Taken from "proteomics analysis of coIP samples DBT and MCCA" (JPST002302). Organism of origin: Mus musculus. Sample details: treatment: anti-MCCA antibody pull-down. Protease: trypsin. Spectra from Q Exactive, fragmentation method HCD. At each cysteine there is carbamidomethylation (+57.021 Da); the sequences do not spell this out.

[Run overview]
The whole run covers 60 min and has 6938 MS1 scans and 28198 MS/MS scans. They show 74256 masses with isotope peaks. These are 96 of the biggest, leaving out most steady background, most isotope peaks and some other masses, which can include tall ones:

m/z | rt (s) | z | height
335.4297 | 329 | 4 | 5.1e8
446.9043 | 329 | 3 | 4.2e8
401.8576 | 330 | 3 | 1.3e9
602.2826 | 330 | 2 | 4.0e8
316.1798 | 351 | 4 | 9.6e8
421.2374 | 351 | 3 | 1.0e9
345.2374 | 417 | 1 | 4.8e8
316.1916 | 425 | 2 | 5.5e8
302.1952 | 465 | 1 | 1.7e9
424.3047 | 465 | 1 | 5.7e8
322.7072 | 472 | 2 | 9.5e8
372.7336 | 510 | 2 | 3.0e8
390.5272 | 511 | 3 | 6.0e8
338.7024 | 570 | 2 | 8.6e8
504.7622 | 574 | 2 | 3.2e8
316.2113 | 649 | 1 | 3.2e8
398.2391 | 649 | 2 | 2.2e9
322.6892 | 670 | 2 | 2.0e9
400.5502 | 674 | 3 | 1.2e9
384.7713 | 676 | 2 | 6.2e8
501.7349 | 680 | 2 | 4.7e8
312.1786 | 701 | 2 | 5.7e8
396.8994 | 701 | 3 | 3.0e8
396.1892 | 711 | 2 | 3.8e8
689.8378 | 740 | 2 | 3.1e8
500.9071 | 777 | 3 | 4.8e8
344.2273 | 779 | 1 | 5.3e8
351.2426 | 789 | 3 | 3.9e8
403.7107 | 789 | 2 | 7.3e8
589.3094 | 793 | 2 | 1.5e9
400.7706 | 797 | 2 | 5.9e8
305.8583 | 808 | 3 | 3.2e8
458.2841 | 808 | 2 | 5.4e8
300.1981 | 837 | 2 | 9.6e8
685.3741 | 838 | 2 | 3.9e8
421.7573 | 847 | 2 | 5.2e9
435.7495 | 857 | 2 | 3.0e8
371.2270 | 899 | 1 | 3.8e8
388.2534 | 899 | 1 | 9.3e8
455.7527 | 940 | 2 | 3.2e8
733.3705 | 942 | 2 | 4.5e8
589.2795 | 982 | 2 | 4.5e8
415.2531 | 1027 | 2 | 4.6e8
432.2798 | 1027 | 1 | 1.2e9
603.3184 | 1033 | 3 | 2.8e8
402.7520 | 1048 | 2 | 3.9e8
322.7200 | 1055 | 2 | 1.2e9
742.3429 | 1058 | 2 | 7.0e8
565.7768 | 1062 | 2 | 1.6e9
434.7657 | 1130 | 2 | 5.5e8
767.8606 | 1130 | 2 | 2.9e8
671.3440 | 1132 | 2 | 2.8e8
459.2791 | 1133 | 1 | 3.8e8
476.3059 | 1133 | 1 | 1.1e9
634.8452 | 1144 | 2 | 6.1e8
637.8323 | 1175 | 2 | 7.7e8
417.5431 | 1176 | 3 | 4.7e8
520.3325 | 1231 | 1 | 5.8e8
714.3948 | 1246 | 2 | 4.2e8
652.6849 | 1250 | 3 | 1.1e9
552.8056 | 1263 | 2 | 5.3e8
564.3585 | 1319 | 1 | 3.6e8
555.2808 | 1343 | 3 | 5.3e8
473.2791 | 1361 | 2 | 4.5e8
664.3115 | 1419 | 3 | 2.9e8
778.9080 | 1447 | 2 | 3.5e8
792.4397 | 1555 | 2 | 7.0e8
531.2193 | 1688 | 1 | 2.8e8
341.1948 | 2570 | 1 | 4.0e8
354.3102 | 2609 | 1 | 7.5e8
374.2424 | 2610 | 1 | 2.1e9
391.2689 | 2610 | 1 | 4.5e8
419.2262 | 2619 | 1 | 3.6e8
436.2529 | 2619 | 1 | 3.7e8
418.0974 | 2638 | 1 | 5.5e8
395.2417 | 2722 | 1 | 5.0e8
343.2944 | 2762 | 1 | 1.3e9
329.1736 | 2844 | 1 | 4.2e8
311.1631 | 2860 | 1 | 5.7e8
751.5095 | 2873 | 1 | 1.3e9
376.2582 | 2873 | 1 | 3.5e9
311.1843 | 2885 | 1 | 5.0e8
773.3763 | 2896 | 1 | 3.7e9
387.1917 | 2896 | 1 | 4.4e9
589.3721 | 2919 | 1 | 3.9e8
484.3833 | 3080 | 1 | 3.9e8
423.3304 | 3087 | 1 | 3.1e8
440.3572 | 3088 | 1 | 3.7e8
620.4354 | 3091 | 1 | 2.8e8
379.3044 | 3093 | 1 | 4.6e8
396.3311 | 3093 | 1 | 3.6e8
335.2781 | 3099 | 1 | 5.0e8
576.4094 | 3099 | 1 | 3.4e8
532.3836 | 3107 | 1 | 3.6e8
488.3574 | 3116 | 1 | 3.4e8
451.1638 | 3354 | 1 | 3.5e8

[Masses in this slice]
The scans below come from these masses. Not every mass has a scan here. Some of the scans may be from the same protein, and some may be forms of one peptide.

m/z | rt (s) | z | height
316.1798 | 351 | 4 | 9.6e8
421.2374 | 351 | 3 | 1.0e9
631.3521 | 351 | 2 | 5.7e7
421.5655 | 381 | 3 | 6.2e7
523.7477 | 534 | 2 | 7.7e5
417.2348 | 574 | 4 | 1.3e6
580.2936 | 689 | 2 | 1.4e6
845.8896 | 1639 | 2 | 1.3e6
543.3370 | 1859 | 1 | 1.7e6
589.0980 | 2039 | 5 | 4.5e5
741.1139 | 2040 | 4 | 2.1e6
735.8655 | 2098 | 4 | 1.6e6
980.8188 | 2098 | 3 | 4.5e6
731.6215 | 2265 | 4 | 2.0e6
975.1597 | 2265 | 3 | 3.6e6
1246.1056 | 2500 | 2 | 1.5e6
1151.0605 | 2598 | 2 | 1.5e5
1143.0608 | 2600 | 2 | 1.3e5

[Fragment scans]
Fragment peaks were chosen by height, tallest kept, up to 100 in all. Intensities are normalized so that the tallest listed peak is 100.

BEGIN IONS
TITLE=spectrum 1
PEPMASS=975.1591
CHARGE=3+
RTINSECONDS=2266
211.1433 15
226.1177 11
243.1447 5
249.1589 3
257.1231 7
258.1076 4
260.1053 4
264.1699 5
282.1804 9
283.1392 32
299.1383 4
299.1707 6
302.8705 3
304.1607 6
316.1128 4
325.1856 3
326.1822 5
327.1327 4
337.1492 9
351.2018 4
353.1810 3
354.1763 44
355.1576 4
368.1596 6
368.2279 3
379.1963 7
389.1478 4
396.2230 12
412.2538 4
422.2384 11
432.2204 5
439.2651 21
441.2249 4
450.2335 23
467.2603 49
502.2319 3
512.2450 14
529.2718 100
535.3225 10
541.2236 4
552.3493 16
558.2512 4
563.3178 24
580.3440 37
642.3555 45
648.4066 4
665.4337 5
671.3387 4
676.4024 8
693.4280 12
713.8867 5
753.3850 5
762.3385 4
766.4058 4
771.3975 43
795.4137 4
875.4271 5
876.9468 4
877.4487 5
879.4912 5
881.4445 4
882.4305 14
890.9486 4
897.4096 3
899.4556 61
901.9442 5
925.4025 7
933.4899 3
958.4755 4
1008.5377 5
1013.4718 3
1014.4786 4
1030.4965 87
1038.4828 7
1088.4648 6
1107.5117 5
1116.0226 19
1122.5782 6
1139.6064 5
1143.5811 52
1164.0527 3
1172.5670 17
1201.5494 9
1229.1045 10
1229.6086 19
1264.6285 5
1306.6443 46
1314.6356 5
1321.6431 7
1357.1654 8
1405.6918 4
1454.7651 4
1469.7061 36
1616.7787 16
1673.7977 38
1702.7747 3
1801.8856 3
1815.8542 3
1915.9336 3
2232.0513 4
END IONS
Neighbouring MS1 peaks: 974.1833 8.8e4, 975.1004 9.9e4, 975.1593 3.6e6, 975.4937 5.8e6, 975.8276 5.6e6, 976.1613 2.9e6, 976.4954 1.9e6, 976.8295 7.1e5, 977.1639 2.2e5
Labelled peaks: 304.1607 y2 +ER | 432.2204 y3 +Q | 529.2718 y4 +P | 642.3555 y5 +L | 771.3975 y6 +E | 899.4556 y7 +Q | 450.2335 y7²⁺ | 1030.4965 y8 +M | 1143.5811 y9 +L | 1306.6443 y10 +Y | 1469.7061 y11 +Y | 1616.7787 y12 +F | 1673.7977 y13 +G | 1801.8856 y14 +K | 1915.9336 y15 +N | 958.4755 y15²⁺ | 1116.0226 y18²⁺ +GEE | 1172.5670 y19²⁺ +L | 1229.1045 y20²⁺ +L | 1264.6285 y21²⁺ +A | 1321.6431 y22²⁺ +N | 1357.1654 y23²⁺ +A | 1405.6918 y24²⁺ +P | 211.1433 b2 +LP | 282.1804 b3 +A | 396.2230 b4 +N | 467.2603 b5 +A | 580.3440 b6 +L | 693.4280 b7 +L | 879.4912 b9 +GE | 1008.5377 b10 +E | 1122.5782 b11 +N | 1454.7651 b14 +KGF | 890.9486 b16²⁺ +YY | 512.2450 y4-NH3 | 753.3850 y6-H2O | 881.4445 y7-H2O | 882.4305 y7-NH3 | 441.2249 y7-H2O²⁺ | 1013.4718 y8-NH3 | 1014.4786 y16-NH3²⁺ | 1107.5117 y18-NH3²⁺ | 1164.0527 y19-NH3²⁺ | 264.1699 b3-H2O | 379.1963 b4-NH3 | 563.3178 b6-NH3 | 676.4024 b7-NH3 | 368.2279 a4 | 439.2651 a5 | 552.3493 a6 | 665.4337 a7 | 226.1177 internal PQ | 243.1447 internal NK | 257.1231 internal ANA | 258.1076 internal QE | 260.1053 internal MQ | 283.1392 internal PAN | 299.1383 internal YY-CO | 299.1707 internal NAL | 316.1128 internal GEE | 327.1327 internal YY | 337.1492 internal PQE-H2O | 354.1763 internal PANA | 355.1576 internal PQE | 368.1596 internal GFY | 389.1478 internal MQE | 412.2538 internal NALL | 502.2319 internal LMQE | 1229.6086 y20²⁺ iso1
Call: LPANALLGEENKGFYYLMQELPQER
Probability correct: 0.99
Alternatives: none close

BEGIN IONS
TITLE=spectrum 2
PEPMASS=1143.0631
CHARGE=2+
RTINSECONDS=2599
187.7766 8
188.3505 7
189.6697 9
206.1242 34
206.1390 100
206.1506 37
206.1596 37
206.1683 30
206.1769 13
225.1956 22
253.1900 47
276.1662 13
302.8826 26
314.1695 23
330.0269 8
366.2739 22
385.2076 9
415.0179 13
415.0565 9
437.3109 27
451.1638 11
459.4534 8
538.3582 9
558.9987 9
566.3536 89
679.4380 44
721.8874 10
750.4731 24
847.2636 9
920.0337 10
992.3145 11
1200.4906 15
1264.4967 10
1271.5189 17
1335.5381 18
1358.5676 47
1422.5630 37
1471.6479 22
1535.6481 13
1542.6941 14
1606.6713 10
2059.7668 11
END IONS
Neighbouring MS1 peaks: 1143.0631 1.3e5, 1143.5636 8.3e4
Labelled peaks: 276.1662 y2 +TR | 1264.4967 y9 | 1335.5381 y10 +A | 1422.5630 y11 +S | 1535.6481 y12 +I | 1606.6713 y13 +A | 253.1900 b2 +[+26.0157]-LL | 366.2739 b3 +I | 437.3109 b4 +A | 566.3536 b5 +E | 679.4380 b6 +L | 750.4731 b7 +A | 1200.4906 y9-CH4SO | 1358.5676 y11-CH4SO | 1471.6479 y12-CH4SO | 1542.6941 y13-CH4SO | 225.1956 a2 | 538.3582 a5 | 314.1695 internal IAE | 385.2076 internal AELA
Call: [+26.0157]-LLIAELAISACEFM[+15.9949]FEETR
Probability correct: 0.90
Alternatives: none close

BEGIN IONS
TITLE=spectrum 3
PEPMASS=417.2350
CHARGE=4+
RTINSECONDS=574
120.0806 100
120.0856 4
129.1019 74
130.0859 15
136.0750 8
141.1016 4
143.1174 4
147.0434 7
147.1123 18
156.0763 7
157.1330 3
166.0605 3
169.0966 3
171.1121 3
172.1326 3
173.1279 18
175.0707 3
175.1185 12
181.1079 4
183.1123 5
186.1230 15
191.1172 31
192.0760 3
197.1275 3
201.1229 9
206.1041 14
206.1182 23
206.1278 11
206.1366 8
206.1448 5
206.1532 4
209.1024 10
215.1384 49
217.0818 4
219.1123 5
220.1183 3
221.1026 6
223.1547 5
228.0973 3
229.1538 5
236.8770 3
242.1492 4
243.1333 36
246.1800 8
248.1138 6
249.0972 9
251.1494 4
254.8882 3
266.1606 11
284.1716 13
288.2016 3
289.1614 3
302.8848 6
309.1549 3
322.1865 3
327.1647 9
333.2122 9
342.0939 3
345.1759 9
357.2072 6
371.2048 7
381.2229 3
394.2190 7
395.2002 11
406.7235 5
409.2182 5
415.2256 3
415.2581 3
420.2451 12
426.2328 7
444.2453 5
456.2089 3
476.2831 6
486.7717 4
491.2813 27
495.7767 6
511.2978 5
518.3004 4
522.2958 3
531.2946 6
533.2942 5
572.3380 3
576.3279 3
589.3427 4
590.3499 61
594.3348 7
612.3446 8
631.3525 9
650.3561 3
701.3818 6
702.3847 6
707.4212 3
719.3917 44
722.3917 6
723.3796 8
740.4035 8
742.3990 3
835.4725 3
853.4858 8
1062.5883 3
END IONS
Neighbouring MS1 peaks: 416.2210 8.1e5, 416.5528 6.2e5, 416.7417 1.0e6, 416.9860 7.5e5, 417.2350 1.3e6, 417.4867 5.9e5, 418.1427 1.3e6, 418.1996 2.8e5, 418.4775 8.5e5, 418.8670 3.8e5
Labelled peaks: 147.1123 y1 +K | 284.1716 y2 +H | 511.2978 y4 +VQ | 612.3446 y5 +T | 740.4035 y6 +Q | 853.4858 y7 +I | 495.7767 y8²⁺ +H | 531.2946 y9²⁺ +A | 631.3525 y11²⁺ +TV | 219.1123 b2 +AF | 406.7235 b8²⁺ | 129.1019 y1-H2O | 130.0859 y1-NH3 | 266.1606 y2-H2O | 394.2190 y3-H2O | 395.2002 y3-NH3 | 594.3348 y5-H2O | 722.3917 y6-H2O | 723.3796 y6-NH3 | 835.4725 y7-H2O | 486.7717 y8-H2O²⁺ | 191.1172 a2 | 322.1865 internal AHI | 409.2182 internal TVAH | 120.0806 F immonium
Call: AFGKTVAHIQTVQHK picked at isotope +1
Probability correct: 0.99
Alternatives: none close

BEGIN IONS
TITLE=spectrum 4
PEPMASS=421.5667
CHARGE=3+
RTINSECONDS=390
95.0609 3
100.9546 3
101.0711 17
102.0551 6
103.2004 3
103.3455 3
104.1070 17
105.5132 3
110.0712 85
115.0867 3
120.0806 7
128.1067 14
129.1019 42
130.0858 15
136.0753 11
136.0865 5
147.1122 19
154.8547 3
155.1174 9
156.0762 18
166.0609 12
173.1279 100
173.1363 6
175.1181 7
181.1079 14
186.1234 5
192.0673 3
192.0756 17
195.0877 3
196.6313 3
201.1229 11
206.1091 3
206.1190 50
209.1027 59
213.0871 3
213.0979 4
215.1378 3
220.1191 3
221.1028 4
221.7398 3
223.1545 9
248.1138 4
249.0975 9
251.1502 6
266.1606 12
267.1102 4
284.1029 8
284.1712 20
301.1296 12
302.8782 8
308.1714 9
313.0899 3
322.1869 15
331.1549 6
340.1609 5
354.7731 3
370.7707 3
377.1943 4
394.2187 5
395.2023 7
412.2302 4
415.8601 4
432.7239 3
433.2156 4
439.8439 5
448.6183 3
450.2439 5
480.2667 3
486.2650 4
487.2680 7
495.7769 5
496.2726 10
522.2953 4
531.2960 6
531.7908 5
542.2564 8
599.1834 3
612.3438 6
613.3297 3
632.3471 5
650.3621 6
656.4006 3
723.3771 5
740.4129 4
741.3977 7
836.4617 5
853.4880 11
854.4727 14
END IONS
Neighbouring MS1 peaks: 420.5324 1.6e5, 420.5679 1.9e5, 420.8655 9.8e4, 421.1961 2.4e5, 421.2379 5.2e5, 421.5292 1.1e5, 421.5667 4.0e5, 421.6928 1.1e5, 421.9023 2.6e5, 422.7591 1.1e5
Labelled peaks: 147.1122 y1 +K | 284.1712 y2 +H | 412.2302 y3 +Q | 612.3438 y5 +TV | 741.3977 y6 +Q[+0.9840] | 854.4727 y7 +I | 496.2726 y8²⁺ +H | 531.7908 y9²⁺ +A | 201.1229 b2 +TV | 522.2953 b5 +AHI | 129.1019 y1-H2O | 130.0858 y1-NH3 | 266.1606 y2-H2O | 394.2187 y3-H2O | 395.2023 y3-NH3 | 723.3771 y6-H2O | 836.4617 y7-H2O | 487.2680 y8-H2O²⁺ | 173.1279 a2 | 308.1714 internal VAH | 322.1869 internal AHI | 101.0711 Q immonium | 110.0712 H immonium
Call: TVAHIQ[+0.9840]TVQHK
Probability correct: 0.80
Alternatives: TVAHIQTVQHK picked at isotope +1 (0.10)
The extra dalton could be deamidation or an isotope peak.

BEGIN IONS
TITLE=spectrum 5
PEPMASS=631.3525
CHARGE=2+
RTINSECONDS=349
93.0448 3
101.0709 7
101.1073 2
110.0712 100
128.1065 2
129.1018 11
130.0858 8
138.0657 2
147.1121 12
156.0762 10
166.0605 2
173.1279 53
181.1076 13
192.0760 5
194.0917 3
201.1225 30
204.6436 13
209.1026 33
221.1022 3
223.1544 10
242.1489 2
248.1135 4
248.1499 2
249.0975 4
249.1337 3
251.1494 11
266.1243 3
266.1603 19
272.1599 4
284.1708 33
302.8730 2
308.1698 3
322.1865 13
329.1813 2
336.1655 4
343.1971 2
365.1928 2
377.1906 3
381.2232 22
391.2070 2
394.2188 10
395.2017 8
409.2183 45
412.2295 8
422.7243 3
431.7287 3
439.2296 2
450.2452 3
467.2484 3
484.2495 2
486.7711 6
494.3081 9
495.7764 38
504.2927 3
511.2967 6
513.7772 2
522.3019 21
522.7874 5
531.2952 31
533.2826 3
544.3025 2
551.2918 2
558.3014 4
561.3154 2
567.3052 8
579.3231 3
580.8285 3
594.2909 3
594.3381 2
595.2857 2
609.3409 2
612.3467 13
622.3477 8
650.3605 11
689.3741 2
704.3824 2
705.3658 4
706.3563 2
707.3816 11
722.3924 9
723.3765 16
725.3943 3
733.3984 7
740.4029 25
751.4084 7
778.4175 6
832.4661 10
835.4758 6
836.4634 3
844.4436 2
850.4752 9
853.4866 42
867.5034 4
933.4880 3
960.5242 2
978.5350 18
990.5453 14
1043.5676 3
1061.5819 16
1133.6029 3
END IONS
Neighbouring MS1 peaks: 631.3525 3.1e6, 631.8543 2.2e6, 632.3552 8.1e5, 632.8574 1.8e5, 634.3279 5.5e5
Labelled peaks: 147.1121 y1 +K | 284.1708 y2 +H | 412.2295 y3 +Q | 511.2967 y4 +V | 612.3467 y5 +T | 740.4029 y6 +Q | 853.4866 y7 +I | 990.5453 y8 +H | 495.7764 y8²⁺ | 1061.5819 y9 +A | 531.2952 y9²⁺ | 580.8285 y10²⁺ +V | 201.1225 b2 +TV | 272.1599 b3 +A | 409.2183 b4 +H | 522.3019 b5 +I | 650.3605 b6 +Q | 751.4084 b7 +T | 850.4752 b8 +V | 978.5350 b9 +Q | 558.3014 b10²⁺ +H | 129.1018 y1-H2O | 130.0858 y1-NH3 | 266.1603 y2-H2O | 394.2188 y3-H2O | 395.2017 y3-NH3 | 594.3381 y5-H2O | 722.3924 y6-H2O | 723.3765 y6-NH3 | 835.4758 y7-H2O | 836.4634 y7-NH3 | 486.7711 y8-H2O²⁺ | 1043.5676 y9-H2O | 391.2070 b4-H2O | 504.2927 b5-H2O | 733.3984 b7-H2O | 832.4661 b8-H2O | 960.5242 b9-H2O | 173.1279 a2 | 381.2232 a4 | 494.3081 a5 | 622.3477 precursor-H2O²⁺ | 181.1076 internal AH-CO | 209.1026 internal AH | 223.1544 internal HI-CO | 242.1489 internal IQ | 251.1494 internal HI | 266.1243 internal QH | 308.1698 internal VAH | 322.1865 internal AHI | 329.1813 internal QTV | 343.1971 internal IQT | 365.1928 internal VQH | 450.2452 internal AHIQ | 101.0709 Q immonium | 101.1073 K immonium | 110.0712 H immonium
Call: TVAHIQTVQHK
Probability correct: 0.99
Alternatives: none close

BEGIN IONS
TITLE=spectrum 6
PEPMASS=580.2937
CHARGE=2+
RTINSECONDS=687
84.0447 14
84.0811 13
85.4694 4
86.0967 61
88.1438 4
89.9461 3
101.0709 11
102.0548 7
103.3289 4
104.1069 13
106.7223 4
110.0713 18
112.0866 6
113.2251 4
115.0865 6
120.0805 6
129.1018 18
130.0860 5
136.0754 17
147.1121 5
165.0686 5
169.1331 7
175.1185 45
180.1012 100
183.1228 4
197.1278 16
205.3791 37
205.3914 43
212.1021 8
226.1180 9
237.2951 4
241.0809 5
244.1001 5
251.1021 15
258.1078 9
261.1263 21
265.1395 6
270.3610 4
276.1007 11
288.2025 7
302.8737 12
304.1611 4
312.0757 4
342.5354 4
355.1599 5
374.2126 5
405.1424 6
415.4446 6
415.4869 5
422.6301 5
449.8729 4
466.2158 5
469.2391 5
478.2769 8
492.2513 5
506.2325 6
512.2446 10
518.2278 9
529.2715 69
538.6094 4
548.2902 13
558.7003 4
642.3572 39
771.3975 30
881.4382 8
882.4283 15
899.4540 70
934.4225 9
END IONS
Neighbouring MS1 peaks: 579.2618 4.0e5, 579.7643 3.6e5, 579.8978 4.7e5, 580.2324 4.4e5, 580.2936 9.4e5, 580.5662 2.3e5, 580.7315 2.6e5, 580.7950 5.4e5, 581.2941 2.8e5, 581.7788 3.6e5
Relative to scan 1, the neutral mass is about 1763.88 Da lighter. The peaks in common include that scan's y2, y4, y5, y6 and y7.
Labelled peaks: 175.1185 y1 +R | 304.1611 y2 +E | 529.2715 y4 +PQ | 265.1395 y4²⁺ | 642.3572 y5 +L | 771.3975 y6 +E | 899.4540 y7 +Q | 261.1263 b2 +LM[+15.9949] | 518.2278 b4 +QE | 512.2446 y4-NH3 | 881.4382 y7-H2O | 882.4283 y7-NH3 | 197.1278 b2-CH4SO | 548.2902 precursor-CH4SO²⁺ | 226.1180 internal PQ | 258.1078 internal QE | 276.1007 internal M[+15.9949]Q | 355.1599 internal PQE | 405.1424 internal M[+15.9949]QE | 84.0447 E-H2O immonium | 86.0967 L/I immonium | 101.0709 Q immonium | 102.0548 E immonium | 112.0866 R-NH3 immonium
Call: LM[+15.9949]QELPQER
Probability correct: 0.99
Alternatives: none close

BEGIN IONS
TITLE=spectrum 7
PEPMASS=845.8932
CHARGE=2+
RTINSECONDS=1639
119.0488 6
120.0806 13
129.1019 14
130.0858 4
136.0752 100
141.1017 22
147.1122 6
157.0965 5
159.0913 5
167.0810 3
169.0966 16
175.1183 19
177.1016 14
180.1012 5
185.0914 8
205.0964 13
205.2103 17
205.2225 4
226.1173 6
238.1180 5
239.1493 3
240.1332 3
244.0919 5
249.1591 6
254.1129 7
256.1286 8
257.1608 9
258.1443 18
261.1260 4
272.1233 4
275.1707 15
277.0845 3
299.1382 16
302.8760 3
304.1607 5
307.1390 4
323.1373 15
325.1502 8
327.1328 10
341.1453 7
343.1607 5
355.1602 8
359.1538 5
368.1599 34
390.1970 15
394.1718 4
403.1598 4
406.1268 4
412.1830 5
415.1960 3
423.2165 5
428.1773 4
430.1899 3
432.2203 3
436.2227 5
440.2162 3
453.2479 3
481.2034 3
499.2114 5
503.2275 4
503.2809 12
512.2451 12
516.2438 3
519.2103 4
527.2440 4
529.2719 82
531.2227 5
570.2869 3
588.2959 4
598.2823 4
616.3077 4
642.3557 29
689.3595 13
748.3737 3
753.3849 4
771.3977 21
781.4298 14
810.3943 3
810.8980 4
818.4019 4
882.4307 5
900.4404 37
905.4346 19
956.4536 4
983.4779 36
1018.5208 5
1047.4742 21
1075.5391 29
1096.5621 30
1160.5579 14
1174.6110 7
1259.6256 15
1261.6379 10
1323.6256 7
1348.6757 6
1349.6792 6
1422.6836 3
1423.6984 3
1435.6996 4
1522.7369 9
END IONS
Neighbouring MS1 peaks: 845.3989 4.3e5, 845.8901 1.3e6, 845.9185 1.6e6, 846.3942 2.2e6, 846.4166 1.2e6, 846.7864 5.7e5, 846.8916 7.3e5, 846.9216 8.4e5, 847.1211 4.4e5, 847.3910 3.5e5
Relative to scan 6, the neutral mass is about 531.20 Da heavier. Shared peaks include that scan's y1, y2, y4, y5 and y6.
Labelled peaks: 175.1183 y1 +R | 304.1607 y2 +E | 432.2203 y3 +Q | 529.2719 y4 +P | 642.3557 y5 +L | 771.3977 y6 +E | 900.4404 y7 +Q[+0.9840] | 1047.4742 y8 +M[+15.9949] | 1160.5579 y9 +L | 1323.6256 y10 +Y | 205.0964 b2 +GF | 368.1599 b3 +Y | 531.2227 b4 +Y | 415.1960 y3-NH3 | 512.2451 y4-NH3 | 753.3849 y6-H2O | 882.4307 y7-H2O | 983.4779 y8-CH4SO | 1096.5621 y9-CH4SO | 1259.6256 y10-CH4SO | 1422.6836 y11-CH4SO | 177.1016 a2 | 503.2275 a4 | 226.1173 internal PQ | 261.1260 internal LM[+15.9949] | 277.0845 internal M[+15.9949]Q[+0.9840] | 299.1382 internal YY-CO | 327.1328 internal YY | 355.1602 internal PQE | 406.1268 internal M[+15.9949]Q[+0.9840]E | 440.2162 internal YYL | 519.2103 internal LM[+15.9949]Q[+0.9840]E | 120.0806 F immonium | 136.0752 Y immonium | 1423.6984 y11-CH4SO iso1
Call: GFYYLM[+15.9949]Q[+0.9840]ELPQER
Probability correct: 0.99
Alternatives: none close

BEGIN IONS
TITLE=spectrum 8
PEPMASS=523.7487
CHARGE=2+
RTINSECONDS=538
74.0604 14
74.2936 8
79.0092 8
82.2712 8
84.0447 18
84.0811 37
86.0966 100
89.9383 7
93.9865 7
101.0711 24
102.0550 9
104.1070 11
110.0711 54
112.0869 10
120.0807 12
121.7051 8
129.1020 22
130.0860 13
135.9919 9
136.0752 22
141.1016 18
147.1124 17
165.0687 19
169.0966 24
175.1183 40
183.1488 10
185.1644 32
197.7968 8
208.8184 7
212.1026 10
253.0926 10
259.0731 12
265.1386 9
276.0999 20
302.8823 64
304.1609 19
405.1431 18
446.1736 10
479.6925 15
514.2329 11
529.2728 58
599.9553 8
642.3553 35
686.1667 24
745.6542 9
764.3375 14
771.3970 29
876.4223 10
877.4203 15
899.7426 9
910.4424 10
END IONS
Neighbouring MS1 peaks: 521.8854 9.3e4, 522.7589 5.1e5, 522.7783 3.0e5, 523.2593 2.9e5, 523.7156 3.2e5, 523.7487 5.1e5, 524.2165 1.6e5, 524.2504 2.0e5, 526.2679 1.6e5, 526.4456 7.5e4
Compared with scan 6, this peptide measures about 113.09 Da lighter. The peaks in common include that scan's y1, y2, y4, y4²⁺, y5 and y6. Moved by the same mass: that scan's b4 to 405.1431 (b3 here).
Labelled peaks: 175.1183 y1 +R | 304.1609 y2 +E | 529.2728 y4 +PQ | 265.1386 y4²⁺ | 642.3553 y5 +L | 771.3970 y6 +E | 276.0999 b2 +M[+15.9949]Q | 405.1431 b3 +E | 212.1026 b2-CH4SO | 259.0731 b2-NH3 | 84.0447 E-H2O immonium | 86.0966 L/I immonium | 101.0711 Q immonium | 102.0550 E immonium | 112.0869 R-NH3 immonium
Call: M[+15.9949]QELPQER
Probability correct: 0.99
Alternatives: none close

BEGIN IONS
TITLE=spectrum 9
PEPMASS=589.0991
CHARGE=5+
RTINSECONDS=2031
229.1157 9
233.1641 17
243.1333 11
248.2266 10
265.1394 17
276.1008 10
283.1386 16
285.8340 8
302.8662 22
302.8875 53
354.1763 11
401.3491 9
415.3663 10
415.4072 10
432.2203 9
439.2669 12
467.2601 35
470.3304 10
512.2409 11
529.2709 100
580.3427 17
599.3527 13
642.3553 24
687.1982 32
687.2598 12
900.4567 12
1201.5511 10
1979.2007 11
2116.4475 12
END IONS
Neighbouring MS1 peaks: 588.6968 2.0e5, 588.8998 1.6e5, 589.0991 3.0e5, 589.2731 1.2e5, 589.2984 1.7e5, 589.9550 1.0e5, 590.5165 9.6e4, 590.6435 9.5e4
Labelled peaks: 432.2203 y3 +QER | 529.2709 y4 +P | 265.1394 y4²⁺ | 642.3553 y5 +L | 467.2601 b5 | 580.3427 b6 +L | 512.2409 y4-NH3 | 439.2669 a5 | 243.1333 internal EL | 276.1008 internal M[+15.9949]Q | 283.1386 internal PAN | 354.1763 internal PANA
Call: LPANALLGEENKGFYYLM[+15.9949]QELPQER picked at isotope +2
Probability correct: 0.60
Alternatives: none close

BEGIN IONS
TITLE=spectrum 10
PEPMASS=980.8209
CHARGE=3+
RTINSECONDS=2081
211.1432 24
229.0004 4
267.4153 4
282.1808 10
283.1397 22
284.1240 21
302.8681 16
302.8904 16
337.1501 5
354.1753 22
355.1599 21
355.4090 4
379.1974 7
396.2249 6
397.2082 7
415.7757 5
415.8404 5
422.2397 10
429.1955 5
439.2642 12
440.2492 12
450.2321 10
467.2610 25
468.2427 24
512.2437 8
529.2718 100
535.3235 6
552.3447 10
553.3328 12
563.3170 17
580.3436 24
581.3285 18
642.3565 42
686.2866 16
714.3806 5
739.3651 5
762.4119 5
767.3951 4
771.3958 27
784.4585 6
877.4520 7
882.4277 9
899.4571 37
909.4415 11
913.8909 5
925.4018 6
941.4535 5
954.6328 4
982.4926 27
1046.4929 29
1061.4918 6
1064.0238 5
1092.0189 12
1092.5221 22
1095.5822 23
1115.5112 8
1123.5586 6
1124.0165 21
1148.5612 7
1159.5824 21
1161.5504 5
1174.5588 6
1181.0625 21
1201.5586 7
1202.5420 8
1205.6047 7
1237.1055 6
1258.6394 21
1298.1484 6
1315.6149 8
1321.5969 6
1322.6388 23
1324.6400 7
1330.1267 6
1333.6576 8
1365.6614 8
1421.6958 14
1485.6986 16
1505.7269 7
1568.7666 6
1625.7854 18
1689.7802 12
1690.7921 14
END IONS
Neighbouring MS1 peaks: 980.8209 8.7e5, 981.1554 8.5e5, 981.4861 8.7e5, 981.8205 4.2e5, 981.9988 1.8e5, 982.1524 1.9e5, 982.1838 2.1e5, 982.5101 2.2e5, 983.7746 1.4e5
Relative to scan 7, the neutral mass is about 1249.67 Da heavier. Shared peaks include scan 7's y4, y5 and y6.
Labelled peaks: 529.2718 y4 | 642.3565 y5 +L | 771.3958 y6 +E | 899.4571 y7 +Q | 450.2321 y7²⁺ | 1046.4929 y8 +M[+15.9949] | 1159.5824 y9 +L | 1322.6388 y10 +Y | 1485.6986 y11 +Y | 1689.7802 y13 +GF | 909.4415 y14²⁺ +K | 1124.0165 y18²⁺ | 1237.1055 y20²⁺ +LL | 1330.1267 y22²⁺ +N[+0.9840]A | 1365.6614 y23²⁺ +A | 211.1432 b2 +LP | 282.1808 b3 +A | 397.2082 b4 +N[+0.9840] | 468.2427 b5 +A | 581.3285 b6 +L | 1123.5586 b11 | 512.2437 y4-NH3 | 882.4277 y7-NH3 | 982.4926 y8-CH4SO | 1095.5822 y9-CH4SO | 1258.6394 y10-CH4SO | 1421.6958 y11-CH4SO | 1568.7666 y12-CH4SO | 1625.7854 y13-CH4SO | 877.4520 y14-CH4SO²⁺ | 1092.0189 y18-CH4SO²⁺ | 1115.5112 y18-NH3²⁺ | 1333.6576 y23-CH4SO²⁺ | 379.1974 b4-H2O | 563.3170 b6-H2O | 440.2492 a5 | 553.3328 a6 | 284.1240 internal PAN[+0.9840] | 337.1501 internal PQE-H2O | 355.1599 internal PQE | 429.1955 internal LGEE | 1092.5221 y18-CH4SO²⁺ iso1 | 1690.7921 y13 iso1
Call: LPAN[+0.9840]ALLGEENKGFYYLM[+15.9949]QELPQER
Probability correct: 0.90
Alternatives: none close

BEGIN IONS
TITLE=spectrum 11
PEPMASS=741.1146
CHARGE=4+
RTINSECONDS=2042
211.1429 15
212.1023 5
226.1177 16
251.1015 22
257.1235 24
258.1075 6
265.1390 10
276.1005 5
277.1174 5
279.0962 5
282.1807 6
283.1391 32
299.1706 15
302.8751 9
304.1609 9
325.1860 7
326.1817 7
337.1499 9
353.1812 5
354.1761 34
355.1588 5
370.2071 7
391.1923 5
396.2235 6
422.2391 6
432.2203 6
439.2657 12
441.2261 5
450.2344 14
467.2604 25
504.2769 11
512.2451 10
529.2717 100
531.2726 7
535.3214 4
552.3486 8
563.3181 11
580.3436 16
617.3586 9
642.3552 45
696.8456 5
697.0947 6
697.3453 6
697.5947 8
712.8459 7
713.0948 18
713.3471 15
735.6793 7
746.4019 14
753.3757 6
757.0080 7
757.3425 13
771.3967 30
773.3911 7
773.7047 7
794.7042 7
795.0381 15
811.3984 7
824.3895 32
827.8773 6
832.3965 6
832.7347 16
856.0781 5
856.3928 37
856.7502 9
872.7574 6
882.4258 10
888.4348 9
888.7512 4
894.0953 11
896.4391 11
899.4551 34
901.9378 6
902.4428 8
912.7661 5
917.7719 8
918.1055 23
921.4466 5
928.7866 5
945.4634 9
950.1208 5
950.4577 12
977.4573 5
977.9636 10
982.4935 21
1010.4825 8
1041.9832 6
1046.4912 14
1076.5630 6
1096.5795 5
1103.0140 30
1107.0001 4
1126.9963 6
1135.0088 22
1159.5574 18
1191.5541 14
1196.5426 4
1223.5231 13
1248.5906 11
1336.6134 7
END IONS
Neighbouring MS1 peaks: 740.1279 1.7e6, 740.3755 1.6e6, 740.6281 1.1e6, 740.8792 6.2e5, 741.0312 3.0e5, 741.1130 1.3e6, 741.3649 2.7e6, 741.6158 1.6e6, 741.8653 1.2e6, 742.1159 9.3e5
Labelled peaks: no assignments
Call: not identified

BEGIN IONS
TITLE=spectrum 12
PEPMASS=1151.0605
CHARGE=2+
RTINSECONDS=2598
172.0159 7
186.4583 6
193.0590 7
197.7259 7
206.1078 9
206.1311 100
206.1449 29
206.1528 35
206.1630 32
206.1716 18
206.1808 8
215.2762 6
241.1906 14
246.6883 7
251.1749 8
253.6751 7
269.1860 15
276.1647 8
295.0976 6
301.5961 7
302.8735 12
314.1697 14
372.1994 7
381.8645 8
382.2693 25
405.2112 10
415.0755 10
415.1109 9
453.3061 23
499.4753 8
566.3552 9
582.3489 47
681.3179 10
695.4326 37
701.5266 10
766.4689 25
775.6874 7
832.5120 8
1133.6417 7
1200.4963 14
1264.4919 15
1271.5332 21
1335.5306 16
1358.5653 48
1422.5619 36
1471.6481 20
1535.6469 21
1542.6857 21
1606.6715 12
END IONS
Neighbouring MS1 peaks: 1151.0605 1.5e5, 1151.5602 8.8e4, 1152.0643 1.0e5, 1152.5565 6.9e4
Against scan 2, the neutral mass is about 15.99 Da heavier. Shared peaks include scan 2's y2, y9, y10, y11, y12 and y13. Shifted by that mass: that scan's b2 to 269.1860, b3 to 382.2693, b4 to 453.3061, b5 to 582.3489, b6 to 695.4326.
Labelled peaks: 276.1647 y2 +TR | 405.2112 y3 +E | 681.3179 y5 +FE | 1264.4919 y9 | 1335.5306 y10 +A | 1422.5619 y11 +S | 1535.6469 y12 +I | 1606.6715 y13 +A | 269.1860 b2 +[+42.0106]-LL | 382.2693 b3 +I | 453.3061 b4 +A | 582.3489 b5 +E | 695.4326 b6 +L | 766.4689 b7 +A | 1200.4963 y9-CH4SO | 1271.5332 y10-CH4SO | 1358.5653 y11-CH4SO | 1471.6481 y12-CH4SO | 1542.6857 y13-CH4SO | 251.1749 b2-H2O | 241.1906 a2 | 314.1697 internal IAE
Call: [+42.0106]-LLIAELAISACEFM[+15.9949]FEETR
Probability correct: 0.90
Alternatives: none close

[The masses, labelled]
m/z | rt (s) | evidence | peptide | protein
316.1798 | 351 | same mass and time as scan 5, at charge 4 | TVAHIQTVQHK | Acadl
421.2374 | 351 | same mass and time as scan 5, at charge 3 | TVAHIQTVQHK | Acadl
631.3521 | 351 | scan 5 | TVAHIQTVQHK | Acadl
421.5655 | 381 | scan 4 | TVAHIQ[+0.9840]TVQHK (uncertain) | Acadl
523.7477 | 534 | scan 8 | M[+15.9949]QELPQER | Acadl
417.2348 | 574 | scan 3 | AFGKTVAHIQTVQHK picked at isotope +1 | Acadl
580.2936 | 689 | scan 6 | LM[+15.9949]QELPQER | Acadl
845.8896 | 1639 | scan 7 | GFYYLM[+15.9949]Q[+0.9840]ELPQER | Acadl
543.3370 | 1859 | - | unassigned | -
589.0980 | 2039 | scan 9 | LPANALLGEENKGFYYLM[+15.9949]QELPQER picked at isotope +2 (uncertain) | Acadl, if the peptide is right
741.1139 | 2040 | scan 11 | unassigned | -
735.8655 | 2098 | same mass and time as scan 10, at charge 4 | LPAN[+0.9840]ALLGEENKGFYYLM[+15.9949]QELPQER | Acadl
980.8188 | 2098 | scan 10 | LPAN[+0.9840]ALLGEENKGFYYLM[+15.9949]QELPQER | Acadl
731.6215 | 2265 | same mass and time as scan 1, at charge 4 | LPANALLGEENKGFYYLMQELPQER | Acadl
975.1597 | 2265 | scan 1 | LPANALLGEENKGFYYLMQELPQER | Acadl
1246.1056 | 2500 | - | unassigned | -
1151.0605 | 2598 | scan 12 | [+42.0106]-LLIAELAISACEFM[+15.9949]FEETR | Acadl
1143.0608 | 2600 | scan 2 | [+26.0157]-LLIAELAISACEFM[+15.9949]FEETR | Acadl

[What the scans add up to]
- Scans 1, 2, 3, 4, 5, 6, 7, 8, 10 and 12: 7 peptides of Long-chain specific acyl-CoA dehydrogenase, mitochondrial (Acadl, P51174). These scans cover residues 268-311 and 319-333 of its 430 residues. Scan 9 may belong here too.